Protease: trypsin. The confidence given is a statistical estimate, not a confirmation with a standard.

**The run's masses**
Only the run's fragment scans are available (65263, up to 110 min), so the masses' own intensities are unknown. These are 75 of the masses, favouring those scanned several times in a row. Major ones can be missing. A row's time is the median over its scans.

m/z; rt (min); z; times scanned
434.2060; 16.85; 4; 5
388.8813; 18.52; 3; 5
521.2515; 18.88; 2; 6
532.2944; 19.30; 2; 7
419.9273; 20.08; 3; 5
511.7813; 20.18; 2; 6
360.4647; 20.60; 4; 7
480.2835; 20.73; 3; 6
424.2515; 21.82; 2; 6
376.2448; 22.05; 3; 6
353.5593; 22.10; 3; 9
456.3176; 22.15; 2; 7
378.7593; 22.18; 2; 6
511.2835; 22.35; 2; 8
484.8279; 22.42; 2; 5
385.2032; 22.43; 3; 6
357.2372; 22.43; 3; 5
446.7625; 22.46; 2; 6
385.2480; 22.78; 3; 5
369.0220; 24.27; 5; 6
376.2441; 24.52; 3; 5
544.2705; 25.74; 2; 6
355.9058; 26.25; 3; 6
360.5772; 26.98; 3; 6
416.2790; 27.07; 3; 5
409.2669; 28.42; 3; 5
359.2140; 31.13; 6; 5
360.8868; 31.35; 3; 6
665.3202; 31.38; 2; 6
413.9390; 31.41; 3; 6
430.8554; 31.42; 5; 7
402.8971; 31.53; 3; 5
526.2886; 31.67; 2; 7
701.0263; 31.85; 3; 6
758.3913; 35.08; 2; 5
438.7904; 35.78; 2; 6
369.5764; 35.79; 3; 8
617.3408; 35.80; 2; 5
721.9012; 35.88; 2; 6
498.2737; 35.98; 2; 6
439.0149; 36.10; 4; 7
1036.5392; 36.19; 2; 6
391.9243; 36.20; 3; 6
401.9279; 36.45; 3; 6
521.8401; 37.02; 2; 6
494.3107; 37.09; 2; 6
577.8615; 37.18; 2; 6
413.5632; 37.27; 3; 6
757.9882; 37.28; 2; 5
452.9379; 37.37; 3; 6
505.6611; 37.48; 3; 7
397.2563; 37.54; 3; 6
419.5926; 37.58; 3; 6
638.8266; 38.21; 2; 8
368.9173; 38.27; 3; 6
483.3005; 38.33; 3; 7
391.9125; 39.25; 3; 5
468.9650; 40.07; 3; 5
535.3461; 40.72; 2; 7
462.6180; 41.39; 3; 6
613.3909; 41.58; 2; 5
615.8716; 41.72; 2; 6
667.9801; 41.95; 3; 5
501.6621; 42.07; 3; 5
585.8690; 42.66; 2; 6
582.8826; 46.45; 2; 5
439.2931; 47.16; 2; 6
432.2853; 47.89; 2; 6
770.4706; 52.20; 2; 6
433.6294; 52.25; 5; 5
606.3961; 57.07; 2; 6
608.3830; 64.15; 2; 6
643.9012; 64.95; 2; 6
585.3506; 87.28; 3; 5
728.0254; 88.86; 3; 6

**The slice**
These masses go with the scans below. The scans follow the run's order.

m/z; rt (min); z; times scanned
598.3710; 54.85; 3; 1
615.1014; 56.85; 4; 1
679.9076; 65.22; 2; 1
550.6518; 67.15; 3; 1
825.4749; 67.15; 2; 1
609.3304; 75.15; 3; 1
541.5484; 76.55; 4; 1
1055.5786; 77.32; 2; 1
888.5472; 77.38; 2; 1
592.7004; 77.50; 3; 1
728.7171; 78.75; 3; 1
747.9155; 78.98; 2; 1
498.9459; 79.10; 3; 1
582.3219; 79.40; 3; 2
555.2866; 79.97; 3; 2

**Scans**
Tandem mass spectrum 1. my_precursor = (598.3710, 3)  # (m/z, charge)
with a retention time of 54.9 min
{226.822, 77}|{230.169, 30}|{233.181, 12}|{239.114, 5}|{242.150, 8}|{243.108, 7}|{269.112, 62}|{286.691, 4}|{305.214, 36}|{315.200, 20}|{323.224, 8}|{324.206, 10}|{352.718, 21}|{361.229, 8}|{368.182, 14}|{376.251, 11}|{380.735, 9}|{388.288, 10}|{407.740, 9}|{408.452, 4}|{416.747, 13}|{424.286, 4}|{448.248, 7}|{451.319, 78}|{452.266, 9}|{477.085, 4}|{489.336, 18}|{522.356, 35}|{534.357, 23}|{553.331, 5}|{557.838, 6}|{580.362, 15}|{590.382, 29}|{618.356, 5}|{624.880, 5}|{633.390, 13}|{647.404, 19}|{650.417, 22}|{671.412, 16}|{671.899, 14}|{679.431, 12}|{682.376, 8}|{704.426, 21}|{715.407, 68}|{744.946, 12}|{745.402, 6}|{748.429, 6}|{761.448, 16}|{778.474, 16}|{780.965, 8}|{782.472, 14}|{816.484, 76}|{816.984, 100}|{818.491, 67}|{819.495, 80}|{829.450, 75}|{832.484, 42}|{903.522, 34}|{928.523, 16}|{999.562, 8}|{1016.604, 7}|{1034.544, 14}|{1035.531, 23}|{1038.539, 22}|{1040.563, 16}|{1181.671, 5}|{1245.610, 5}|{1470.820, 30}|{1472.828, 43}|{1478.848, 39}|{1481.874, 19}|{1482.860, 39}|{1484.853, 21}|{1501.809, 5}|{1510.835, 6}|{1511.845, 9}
Peptide: (+304.21)-FTEK(+304.21)VEK(+304.21) 90%
Marked peaks: 451.319 -> y1, 580.362 -> y2, 679.431 -> y3, 671.412 -> y6^2, 553.331 -> b2, 682.376 -> b3, 557.838 -> b4^2, 671.899 -> b6^2, 424.286 -> a1, 305.214 -> whole tag

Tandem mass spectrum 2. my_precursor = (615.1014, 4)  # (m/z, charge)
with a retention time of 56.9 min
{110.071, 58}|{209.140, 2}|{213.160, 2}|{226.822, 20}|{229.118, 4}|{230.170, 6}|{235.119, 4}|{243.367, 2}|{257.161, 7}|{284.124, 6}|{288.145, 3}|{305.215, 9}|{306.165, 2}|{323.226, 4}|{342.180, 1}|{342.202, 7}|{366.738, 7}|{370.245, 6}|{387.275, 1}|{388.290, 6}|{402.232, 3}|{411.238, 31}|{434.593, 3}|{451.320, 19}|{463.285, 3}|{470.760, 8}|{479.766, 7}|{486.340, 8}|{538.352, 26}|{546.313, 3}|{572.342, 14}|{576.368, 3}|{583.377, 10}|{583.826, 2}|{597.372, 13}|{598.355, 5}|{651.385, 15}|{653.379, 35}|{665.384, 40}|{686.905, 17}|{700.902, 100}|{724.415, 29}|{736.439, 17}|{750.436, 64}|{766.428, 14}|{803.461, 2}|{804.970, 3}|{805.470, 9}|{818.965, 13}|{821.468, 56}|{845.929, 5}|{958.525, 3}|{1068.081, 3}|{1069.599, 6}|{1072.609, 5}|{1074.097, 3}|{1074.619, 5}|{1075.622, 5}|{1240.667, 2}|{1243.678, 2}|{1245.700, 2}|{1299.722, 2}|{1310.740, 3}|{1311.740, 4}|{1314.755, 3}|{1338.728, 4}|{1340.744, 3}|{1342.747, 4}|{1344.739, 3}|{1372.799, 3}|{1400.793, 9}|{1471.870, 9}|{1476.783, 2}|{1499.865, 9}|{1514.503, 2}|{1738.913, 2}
Peptide: (+304.21)-TGIRPVGTGWAVHPADSK(+304.21) 99%
Marked peaks: 451.320 -> y1, 538.352 -> y2, 653.379 -> y3, 724.415 -> y4, 821.468 -> y5, 411.238 -> y5^2, 958.525 -> y6, 479.766 -> y6^2, 463.285 -> b2, 576.368 -> b3, 366.738 -> b4^2, 572.342 -> b9^2, 665.384 -> b10^2, 1400.793 -> b11, 700.902 -> b11^2, 1499.865 -> b12, 750.436 -> b12^2, 818.965 -> b13^2, 546.313 -> b13^3, 803.461 -> y5-H2O, 402.232 -> y5-H2O^2, 470.760 -> y6-H2O^2, 1311.740 -> b10-H2O, 1372.799 -> a11, 1471.870 -> a12, 235.119 -> HP internal, 284.124 -> PAD internal, 110.071 -> imm. H, 305.215 -> whole tag

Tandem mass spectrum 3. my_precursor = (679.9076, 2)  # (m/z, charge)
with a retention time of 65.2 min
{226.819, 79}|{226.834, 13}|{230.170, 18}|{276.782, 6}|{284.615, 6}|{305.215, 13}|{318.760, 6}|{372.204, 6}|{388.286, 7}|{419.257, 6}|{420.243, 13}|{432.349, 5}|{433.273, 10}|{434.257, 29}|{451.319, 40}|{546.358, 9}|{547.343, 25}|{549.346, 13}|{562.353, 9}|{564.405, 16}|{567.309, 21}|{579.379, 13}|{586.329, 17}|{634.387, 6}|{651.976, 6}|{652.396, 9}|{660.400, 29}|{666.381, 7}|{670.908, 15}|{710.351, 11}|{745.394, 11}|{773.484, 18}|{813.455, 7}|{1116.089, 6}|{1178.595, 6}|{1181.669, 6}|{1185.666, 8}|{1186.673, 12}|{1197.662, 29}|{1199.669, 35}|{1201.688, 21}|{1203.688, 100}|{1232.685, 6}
Peptide: (+304.21)-GALNIPNLSR 90%
Marked peaks: 586.329 -> y5, 813.455 -> y7, 433.273 -> b2, 546.358 -> b3, 660.400 -> b4, 773.484 -> b5, 670.908 -> p-H2O^2, 305.215 -> whole tag

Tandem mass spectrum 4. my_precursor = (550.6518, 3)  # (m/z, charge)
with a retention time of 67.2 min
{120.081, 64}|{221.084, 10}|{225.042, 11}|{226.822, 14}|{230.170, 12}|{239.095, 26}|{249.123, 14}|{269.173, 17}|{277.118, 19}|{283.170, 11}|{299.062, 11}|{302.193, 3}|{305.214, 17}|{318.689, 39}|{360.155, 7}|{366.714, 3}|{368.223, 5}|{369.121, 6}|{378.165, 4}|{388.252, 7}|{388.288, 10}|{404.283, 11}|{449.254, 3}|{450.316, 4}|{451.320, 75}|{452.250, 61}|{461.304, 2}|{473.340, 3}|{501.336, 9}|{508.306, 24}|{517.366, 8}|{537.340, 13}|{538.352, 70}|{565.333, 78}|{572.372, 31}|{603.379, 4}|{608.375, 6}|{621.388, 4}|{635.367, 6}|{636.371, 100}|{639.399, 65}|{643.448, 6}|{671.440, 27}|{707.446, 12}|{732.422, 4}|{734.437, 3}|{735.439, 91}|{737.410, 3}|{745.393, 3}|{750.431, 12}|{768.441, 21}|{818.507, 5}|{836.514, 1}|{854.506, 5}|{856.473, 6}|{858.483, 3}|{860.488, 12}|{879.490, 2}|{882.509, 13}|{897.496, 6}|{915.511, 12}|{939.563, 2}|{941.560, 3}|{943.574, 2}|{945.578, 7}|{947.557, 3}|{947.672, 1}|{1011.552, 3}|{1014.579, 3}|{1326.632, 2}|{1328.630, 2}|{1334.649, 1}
Peptide: (+304.21)-M(+15.99)IAVFETSK(+304.21) 99%
Marked peaks: 451.320 -> y1, 538.352 -> y2, 639.399 -> y3, 768.441 -> y4, 915.511 -> y5, 1014.579 -> y6, 452.250 -> b1, 565.333 -> b2, 636.371 -> b3, 735.439 -> b4, 882.509 -> b5, 1011.552 -> b6, 621.388 -> y3-H2O, 750.431 -> y4-H2O, 897.496 -> y5-H2O, 449.254 -> y5-H2O^2, 501.336 -> b2-CH4SO, 572.372 -> b3-CH4SO, 671.440 -> b4-CH4SO, 818.507 -> b5-CH4SO, 947.557 -> b6-CH4SO, 537.340 -> a2, 608.375 -> a3, 707.446 -> a4, 249.123 -> FE-CO internal, 277.118 -> FE internal, 360.155 -> FET-H2O internal, 378.165 -> FET internal, 120.081 -> imm. F, 305.214 -> whole tag

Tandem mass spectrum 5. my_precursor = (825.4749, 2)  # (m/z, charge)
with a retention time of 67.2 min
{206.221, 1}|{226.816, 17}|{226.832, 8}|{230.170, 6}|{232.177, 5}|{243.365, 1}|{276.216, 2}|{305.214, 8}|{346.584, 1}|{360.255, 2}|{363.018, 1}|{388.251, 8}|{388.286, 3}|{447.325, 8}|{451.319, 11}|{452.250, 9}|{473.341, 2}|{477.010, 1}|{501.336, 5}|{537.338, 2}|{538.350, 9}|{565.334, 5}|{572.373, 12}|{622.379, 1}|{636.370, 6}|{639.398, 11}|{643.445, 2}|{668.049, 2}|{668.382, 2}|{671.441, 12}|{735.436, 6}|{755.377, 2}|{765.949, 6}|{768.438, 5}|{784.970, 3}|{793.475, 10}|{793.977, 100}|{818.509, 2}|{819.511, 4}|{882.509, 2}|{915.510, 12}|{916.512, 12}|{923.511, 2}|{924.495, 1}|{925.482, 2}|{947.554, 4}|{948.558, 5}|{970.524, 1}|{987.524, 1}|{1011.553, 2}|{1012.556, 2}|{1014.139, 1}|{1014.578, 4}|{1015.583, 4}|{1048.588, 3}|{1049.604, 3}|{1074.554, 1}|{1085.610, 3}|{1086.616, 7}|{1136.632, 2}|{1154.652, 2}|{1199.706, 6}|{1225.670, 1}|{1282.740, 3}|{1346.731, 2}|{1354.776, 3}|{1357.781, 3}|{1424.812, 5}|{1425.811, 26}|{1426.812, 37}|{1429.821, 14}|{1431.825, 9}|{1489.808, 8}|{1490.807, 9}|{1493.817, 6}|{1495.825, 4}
Same neutral mass as scan 4, in a different charge state and at about the same time. The peaks in common include that scan's b5, b6, y1, y2, y3, y4, y5 and y6.
Peptide: (+304.21)-M(+15.99)IAVFETSK(+304.21) 99%
Marked peaks: 451.319 -> y1, 538.350 -> y2, 639.398 -> y3, 768.438 -> y4, 915.510 -> y5, 1014.578 -> y6, 1085.610 -> y7, 452.250 -> b1, 565.334 -> b2, 636.370 -> b3, 735.436 -> b4, 882.509 -> b5, 1011.553 -> b6, 622.379 -> y3-NH3, 501.336 -> b2-CH4SO, 572.373 -> b3-CH4SO, 671.441 -> b4-CH4SO, 818.509 -> b5-CH4SO, 947.554 -> b6-CH4SO, 537.338 -> a2, 793.475 -> p-CH4SO^2, 305.214 -> whole tag, 916.512 -> y5 iso1, 1012.556 -> b6 iso1, 1015.583 -> y6 iso1

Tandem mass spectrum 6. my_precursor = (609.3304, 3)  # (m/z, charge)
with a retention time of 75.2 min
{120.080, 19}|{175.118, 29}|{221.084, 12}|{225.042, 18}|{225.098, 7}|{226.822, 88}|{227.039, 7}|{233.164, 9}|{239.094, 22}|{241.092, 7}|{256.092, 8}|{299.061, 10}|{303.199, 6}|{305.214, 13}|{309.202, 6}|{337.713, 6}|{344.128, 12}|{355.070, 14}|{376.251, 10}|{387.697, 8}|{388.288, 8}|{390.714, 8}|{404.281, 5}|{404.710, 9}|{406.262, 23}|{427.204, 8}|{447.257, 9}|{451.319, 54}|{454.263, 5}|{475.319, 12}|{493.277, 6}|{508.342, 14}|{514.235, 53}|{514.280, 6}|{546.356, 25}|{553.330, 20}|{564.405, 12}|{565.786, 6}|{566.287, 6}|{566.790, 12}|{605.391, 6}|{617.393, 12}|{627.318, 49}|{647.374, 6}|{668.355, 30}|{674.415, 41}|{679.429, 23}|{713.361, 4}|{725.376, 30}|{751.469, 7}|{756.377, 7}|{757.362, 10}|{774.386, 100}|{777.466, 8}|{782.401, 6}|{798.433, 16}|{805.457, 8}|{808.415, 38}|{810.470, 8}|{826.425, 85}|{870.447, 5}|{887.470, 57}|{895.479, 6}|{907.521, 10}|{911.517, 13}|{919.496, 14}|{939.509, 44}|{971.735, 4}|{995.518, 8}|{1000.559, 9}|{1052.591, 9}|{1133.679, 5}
Peptide: (+304.21)-TFN(+0.98)GTIIFISHDR 99%
Marked peaks: 175.118 -> y1, 427.204 -> y3, 514.235 -> y4, 627.318 -> y5, 774.386 -> y6, 387.697 -> y6^2, 887.470 -> y7, 1000.559 -> y8, 406.262 -> b1, 553.330 -> b2, 668.355 -> b3, 725.376 -> b4, 826.425 -> b5, 939.509 -> b6, 1052.591 -> b7, 756.377 -> y6-H2O, 757.362 -> y6-NH3, 870.447 -> y7-NH3, 808.415 -> b5-H2O, 798.433 -> a5, 911.517 -> a6, 225.098 -> SH internal, 120.080 -> imm. F, 305.214 -> whole tag

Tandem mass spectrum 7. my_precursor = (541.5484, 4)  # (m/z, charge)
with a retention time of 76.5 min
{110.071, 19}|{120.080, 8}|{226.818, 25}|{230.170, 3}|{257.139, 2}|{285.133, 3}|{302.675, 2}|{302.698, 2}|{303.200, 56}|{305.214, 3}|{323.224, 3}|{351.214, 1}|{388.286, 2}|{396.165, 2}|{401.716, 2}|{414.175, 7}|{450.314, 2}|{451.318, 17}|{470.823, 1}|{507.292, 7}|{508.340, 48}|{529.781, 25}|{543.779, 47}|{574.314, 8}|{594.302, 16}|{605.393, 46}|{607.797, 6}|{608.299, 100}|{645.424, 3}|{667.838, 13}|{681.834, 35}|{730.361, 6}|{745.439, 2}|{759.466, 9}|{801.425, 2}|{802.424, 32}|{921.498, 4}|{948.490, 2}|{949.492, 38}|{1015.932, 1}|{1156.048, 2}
Peptide: (+304.21)-Q(-17.03)SALDFHEFPVPGK(+304.21) 70%
Marked peaks: 451.318 -> y1, 508.340 -> y2, 605.393 -> y3, 303.200 -> y3^2, 574.314 -> b3, 802.424 -> b5, 949.492 -> b6, 543.779 -> b7^2, 608.299 -> b8^2, 681.834 -> b9^2, 730.361 -> b10^2, 921.498 -> a6, 257.139 -> FH-CO internal, 285.133 -> FH internal, 396.165 -> FHE-H2O internal, 414.175 -> FHE internal, 110.071 -> imm. H, 120.080 -> imm. F, 305.214 -> whole tag

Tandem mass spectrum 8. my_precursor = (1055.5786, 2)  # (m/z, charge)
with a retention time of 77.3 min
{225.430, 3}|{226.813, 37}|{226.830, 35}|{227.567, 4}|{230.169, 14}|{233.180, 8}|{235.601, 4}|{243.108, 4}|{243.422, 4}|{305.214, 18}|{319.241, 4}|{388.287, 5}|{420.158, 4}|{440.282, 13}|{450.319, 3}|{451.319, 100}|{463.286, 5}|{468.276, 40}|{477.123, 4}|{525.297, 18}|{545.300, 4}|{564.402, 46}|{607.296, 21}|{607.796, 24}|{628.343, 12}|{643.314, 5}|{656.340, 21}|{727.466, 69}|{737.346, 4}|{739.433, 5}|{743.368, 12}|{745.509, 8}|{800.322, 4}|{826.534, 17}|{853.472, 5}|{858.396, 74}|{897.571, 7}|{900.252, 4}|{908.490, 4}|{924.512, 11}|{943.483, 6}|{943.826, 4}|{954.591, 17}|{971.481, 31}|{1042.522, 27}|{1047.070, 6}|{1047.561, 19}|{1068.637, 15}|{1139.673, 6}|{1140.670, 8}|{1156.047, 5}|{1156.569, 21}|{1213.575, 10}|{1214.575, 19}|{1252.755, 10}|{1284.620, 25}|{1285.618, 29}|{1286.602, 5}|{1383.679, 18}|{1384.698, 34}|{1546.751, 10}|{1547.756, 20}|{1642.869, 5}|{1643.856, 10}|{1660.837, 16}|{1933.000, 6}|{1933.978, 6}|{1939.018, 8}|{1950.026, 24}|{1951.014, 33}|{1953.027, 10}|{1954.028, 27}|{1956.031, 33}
Peptide: (+304.21)-YGMSDLANGAVYIK(+304.21) 99%
Marked peaks: 451.319 -> y1, 564.402 -> y2, 727.466 -> y3, 826.534 -> y4, 897.571 -> y5, 954.591 -> y6, 1068.637 -> y7, 1139.673 -> y8, 1252.755 -> y9, 1642.869 -> y13, 468.276 -> b1, 525.297 -> b2, 656.340 -> b3, 743.368 -> b4, 858.396 -> b5, 971.481 -> b6, 1042.522 -> b7, 1156.569 -> b8, 1213.575 -> b9, 1284.620 -> b10, 1383.679 -> b11, 1546.751 -> b12, 440.282 -> a1, 628.343 -> a3, 943.483 -> a6, 1047.070 -> p-NH3^2, 243.108 -> ANG internal, 305.214 -> whole tag, 1140.670 -> y8 iso1, 1285.618 -> b10 iso1

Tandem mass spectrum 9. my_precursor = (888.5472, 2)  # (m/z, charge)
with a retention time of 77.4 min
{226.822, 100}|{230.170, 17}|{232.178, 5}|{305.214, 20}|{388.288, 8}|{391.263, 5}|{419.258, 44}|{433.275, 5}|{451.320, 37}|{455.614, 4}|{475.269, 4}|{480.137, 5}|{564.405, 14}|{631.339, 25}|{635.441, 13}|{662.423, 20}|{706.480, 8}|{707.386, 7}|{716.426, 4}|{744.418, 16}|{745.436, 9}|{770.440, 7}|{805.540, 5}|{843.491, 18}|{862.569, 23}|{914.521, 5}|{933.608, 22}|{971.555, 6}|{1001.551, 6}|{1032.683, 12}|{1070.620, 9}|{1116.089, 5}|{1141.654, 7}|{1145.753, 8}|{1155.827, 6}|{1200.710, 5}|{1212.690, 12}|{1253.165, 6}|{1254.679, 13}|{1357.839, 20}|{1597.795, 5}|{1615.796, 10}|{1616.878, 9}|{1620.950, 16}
Peptide: (+304.21)-NPDIVAGVAALK(+304.21) 99%
Marked peaks: 451.320 -> y1, 564.405 -> y2, 635.441 -> y3, 706.480 -> y4, 805.540 -> y5, 862.569 -> y6, 933.608 -> y7, 1032.683 -> y8, 1145.753 -> y9, 1357.839 -> y11, 419.258 -> b1, 631.339 -> b3, 744.418 -> b4, 843.491 -> b5, 914.521 -> b6, 971.555 -> b7, 1070.620 -> b8, 1141.654 -> b9, 1212.690 -> b10, 391.263 -> a1, 716.426 -> a4, 305.214 -> whole tag

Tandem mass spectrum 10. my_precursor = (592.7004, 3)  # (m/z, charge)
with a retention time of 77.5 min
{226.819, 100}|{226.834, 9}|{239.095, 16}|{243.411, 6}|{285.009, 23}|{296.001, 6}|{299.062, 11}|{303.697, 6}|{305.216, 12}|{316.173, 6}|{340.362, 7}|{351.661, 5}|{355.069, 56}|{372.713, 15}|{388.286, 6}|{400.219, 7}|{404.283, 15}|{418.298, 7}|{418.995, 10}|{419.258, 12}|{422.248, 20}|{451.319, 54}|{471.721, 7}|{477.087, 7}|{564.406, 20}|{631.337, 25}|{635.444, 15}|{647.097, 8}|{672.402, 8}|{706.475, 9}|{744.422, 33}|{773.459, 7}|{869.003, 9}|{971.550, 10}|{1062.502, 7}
The same neutral mass as scan 9, at another charge and at about the same time. The peaks in common include scan 9's b1, b3, b4, b7, y1, y2, y3 and y4.
Peptide: (+304.21)-NPDIVAGVAALK(+304.21) 99%
Marked peaks: 451.319 -> y1, 564.406 -> y2, 635.444 -> y3, 706.475 -> y4, 419.258 -> b1, 631.337 -> b3, 744.422 -> b4, 971.550 -> b7, 305.216 -> whole tag

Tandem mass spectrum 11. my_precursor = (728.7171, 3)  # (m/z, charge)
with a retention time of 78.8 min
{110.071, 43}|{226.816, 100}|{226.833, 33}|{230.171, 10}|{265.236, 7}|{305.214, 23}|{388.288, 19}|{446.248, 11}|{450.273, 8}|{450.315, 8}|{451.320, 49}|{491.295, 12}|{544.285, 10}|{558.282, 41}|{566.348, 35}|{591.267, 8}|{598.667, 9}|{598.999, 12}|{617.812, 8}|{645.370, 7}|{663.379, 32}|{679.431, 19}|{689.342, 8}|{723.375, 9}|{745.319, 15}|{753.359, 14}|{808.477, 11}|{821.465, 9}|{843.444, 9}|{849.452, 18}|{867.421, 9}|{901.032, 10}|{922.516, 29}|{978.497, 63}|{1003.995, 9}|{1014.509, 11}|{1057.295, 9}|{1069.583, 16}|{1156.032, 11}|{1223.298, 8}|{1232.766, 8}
Peptide: (+304.21)-WATWEHFNELDK(+304.21) 99%
Marked peaks: 451.320 -> y1, 566.348 -> y2, 679.431 -> y3, 808.477 -> y4, 922.516 -> y5, 1069.583 -> y6, 491.295 -> b1, 663.379 -> b3, 849.452 -> b4, 978.497 -> b5, 558.282 -> b6^2, 753.359 -> b9^2, 867.421 -> b11^2, 645.370 -> b3-H2O, 821.465 -> a4, 110.071 -> imm. H, 305.214 -> whole tag

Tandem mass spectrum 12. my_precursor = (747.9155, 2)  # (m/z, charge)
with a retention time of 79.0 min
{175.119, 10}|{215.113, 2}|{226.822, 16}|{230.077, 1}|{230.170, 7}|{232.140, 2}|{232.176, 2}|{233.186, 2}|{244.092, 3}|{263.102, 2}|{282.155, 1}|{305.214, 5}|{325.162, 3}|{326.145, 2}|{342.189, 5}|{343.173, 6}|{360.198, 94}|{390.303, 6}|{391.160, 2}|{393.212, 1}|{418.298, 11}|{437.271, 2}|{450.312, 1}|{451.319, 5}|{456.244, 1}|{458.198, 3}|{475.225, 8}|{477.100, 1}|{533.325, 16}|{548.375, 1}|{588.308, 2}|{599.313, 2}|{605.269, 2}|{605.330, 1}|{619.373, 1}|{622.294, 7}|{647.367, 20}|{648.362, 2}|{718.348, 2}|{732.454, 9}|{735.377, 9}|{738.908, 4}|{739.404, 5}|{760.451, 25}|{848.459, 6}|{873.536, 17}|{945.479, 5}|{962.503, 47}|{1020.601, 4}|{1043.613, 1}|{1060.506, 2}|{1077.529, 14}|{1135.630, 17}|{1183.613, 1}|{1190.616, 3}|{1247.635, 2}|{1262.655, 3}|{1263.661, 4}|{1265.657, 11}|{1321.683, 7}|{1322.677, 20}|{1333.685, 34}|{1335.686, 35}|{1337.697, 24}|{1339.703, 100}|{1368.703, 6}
Peptide: (+304.21)-LDNILFDQGR 99%
Marked peaks: 175.119 -> y1, 232.140 -> y2, 360.198 -> y3, 475.225 -> y4, 622.294 -> y5, 735.377 -> y6, 848.459 -> y7, 962.503 -> y8, 1077.529 -> y9, 418.298 -> b1, 533.325 -> b2, 647.367 -> b3, 760.451 -> b4, 873.536 -> b5, 1020.601 -> b6, 1135.630 -> b7, 215.113 -> y2-NH3, 342.189 -> y3-H2O, 343.173 -> y3-NH3, 458.198 -> y4-NH3, 605.269 -> y5-NH3, 718.348 -> y6-NH3, 945.479 -> y8-NH3, 1060.506 -> y9-NH3, 390.303 -> a1, 619.373 -> a3, 732.454 -> a4, 738.908 -> p-H2O^2, 739.404 -> p-NH3^2, 230.077 -> DN internal, 244.092 -> DQ internal, 263.102 -> FD internal, 391.160 -> FDQ internal, 456.244 -> DNIL internal, 305.214 -> whole tag

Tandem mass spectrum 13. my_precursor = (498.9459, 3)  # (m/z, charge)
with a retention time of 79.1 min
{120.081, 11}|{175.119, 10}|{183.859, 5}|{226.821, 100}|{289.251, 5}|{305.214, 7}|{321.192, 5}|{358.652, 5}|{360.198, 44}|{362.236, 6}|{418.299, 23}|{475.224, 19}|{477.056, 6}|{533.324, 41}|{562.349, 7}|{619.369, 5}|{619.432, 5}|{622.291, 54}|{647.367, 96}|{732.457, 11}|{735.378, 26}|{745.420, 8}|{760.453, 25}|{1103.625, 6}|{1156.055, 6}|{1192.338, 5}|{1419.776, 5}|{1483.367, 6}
The same neutral mass as scan 12, in a different charge state and at about the same time. Shared peaks include that scan's b2, b3, b4, y1, y3, y4, y5 and y6.
Peptide: (+304.21)-LDNILFDQGR 99%
Marked peaks: 175.119 -> y1, 360.198 -> y3, 475.224 -> y4, 622.291 -> y5, 735.378 -> y6, 418.299 -> b1, 533.324 -> b2, 647.367 -> b3, 760.453 -> b4, 619.369 -> a3, 732.457 -> a4, 120.081 -> imm. F, 305.214 -> whole tag

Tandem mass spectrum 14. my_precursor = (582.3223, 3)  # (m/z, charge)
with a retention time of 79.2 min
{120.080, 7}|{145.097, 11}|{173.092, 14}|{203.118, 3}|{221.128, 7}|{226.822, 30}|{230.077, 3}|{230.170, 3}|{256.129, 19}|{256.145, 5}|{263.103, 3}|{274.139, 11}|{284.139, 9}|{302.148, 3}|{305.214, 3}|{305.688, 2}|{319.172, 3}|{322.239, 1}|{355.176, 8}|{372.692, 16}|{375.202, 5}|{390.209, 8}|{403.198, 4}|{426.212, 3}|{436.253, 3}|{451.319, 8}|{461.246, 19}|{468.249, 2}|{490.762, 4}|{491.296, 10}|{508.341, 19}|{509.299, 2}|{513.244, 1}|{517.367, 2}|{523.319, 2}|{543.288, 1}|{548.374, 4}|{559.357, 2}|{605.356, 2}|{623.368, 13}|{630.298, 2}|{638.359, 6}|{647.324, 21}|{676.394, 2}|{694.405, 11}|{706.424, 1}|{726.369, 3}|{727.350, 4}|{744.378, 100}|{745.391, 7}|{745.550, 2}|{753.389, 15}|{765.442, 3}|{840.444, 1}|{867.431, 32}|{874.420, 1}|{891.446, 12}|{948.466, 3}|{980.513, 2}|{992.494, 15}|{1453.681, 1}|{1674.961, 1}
Peptide: (+304.21)-WFDNLAAN(+0.98)GK(+304.21) 99%
Marked peaks: 451.319 -> y1, 508.341 -> y2, 623.368 -> y3, 694.405 -> y4, 765.442 -> y5, 491.296 -> b1, 638.359 -> b2, 753.389 -> b3, 867.431 -> b4, 980.513 -> b5, 605.356 -> y3-H2O, 676.394 -> y4-H2O, 120.080 -> imm. F, 305.214 -> whole tag

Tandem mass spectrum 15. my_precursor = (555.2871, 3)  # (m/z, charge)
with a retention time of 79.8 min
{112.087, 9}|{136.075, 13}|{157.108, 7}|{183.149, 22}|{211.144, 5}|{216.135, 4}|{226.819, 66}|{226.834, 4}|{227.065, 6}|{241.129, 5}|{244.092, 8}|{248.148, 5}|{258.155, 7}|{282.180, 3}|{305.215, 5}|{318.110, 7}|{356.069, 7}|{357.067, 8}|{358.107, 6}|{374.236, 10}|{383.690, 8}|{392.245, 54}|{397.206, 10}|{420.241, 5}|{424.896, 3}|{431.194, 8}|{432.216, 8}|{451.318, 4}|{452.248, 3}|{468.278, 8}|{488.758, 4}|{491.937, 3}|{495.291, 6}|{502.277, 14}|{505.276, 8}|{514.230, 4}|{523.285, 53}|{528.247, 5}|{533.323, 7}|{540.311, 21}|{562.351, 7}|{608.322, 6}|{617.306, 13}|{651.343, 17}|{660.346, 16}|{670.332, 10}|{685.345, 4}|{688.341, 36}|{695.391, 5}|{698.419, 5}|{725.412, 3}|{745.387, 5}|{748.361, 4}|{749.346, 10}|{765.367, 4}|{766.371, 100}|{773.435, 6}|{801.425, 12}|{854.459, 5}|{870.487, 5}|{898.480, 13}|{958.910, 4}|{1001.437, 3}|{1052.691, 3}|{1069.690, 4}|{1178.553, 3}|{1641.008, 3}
Peptide: (+304.21)-SMQDPIADMLT(-18.01)R 65%
Marked peaks: 258.155 -> y2, 502.277 -> y4, 617.306 -> y5, 688.341 -> y6, 801.425 -> y7, 898.480 -> y8, 392.245 -> b1, 523.285 -> b2, 651.343 -> b3, 766.371 -> b4, 157.108 -> y1-H2O, 241.129 -> y2-NH3, 670.332 -> y6-H2O, 505.276 -> b2-H2O, 748.361 -> b4-H2O, 749.346 -> b4-NH3, 495.291 -> a2, 183.149 -> PI-CO internal, 211.144 -> PI internal, 244.092 -> QD internal, 282.180 -> PIA internal, 318.110 -> ADM internal, 397.206 -> DPIA internal, 431.194 -> IADM internal, 528.247 -> PIADM internal, 112.087 -> imm. R-NH3, 305.215 -> whole tag

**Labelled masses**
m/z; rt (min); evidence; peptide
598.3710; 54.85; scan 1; (+304.21)-FTEK(+304.21)VEK(+304.21)
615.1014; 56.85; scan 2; (+304.21)-TGIRPVGTGWAVHPADSK(+304.21)
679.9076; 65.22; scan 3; (+304.21)-GALNIPNLSR
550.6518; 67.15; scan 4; (+304.21)-M(+15.99)IAVFETSK(+304.21)
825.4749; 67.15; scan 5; (+304.21)-M(+15.99)IAVFETSK(+304.21)
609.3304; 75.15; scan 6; (+304.21)-TFN(+0.98)GTIIFISHDR
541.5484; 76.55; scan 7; (+304.21)-Q(-17.03)SALDFHEFPVPGK(+304.21) (uncertain)
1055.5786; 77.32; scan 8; (+304.21)-YGMSDLANGAVYIK(+304.21)
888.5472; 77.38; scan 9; (+304.21)-NPDIVAGVAALK(+304.21)
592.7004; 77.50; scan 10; (+304.21)-NPDIVAGVAALK(+304.21)
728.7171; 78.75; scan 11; (+304.21)-WATWEHFNELDK(+304.21)
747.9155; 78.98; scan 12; (+304.21)-LDNILFDQGR
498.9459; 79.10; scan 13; (+304.21)-LDNILFDQGR
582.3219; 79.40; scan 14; (+304.21)-WFDNLAAN(+0.98)GK(+304.21)
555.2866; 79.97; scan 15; (+304.21)-SMQDPIADMLT(-18.01)R (uncertain)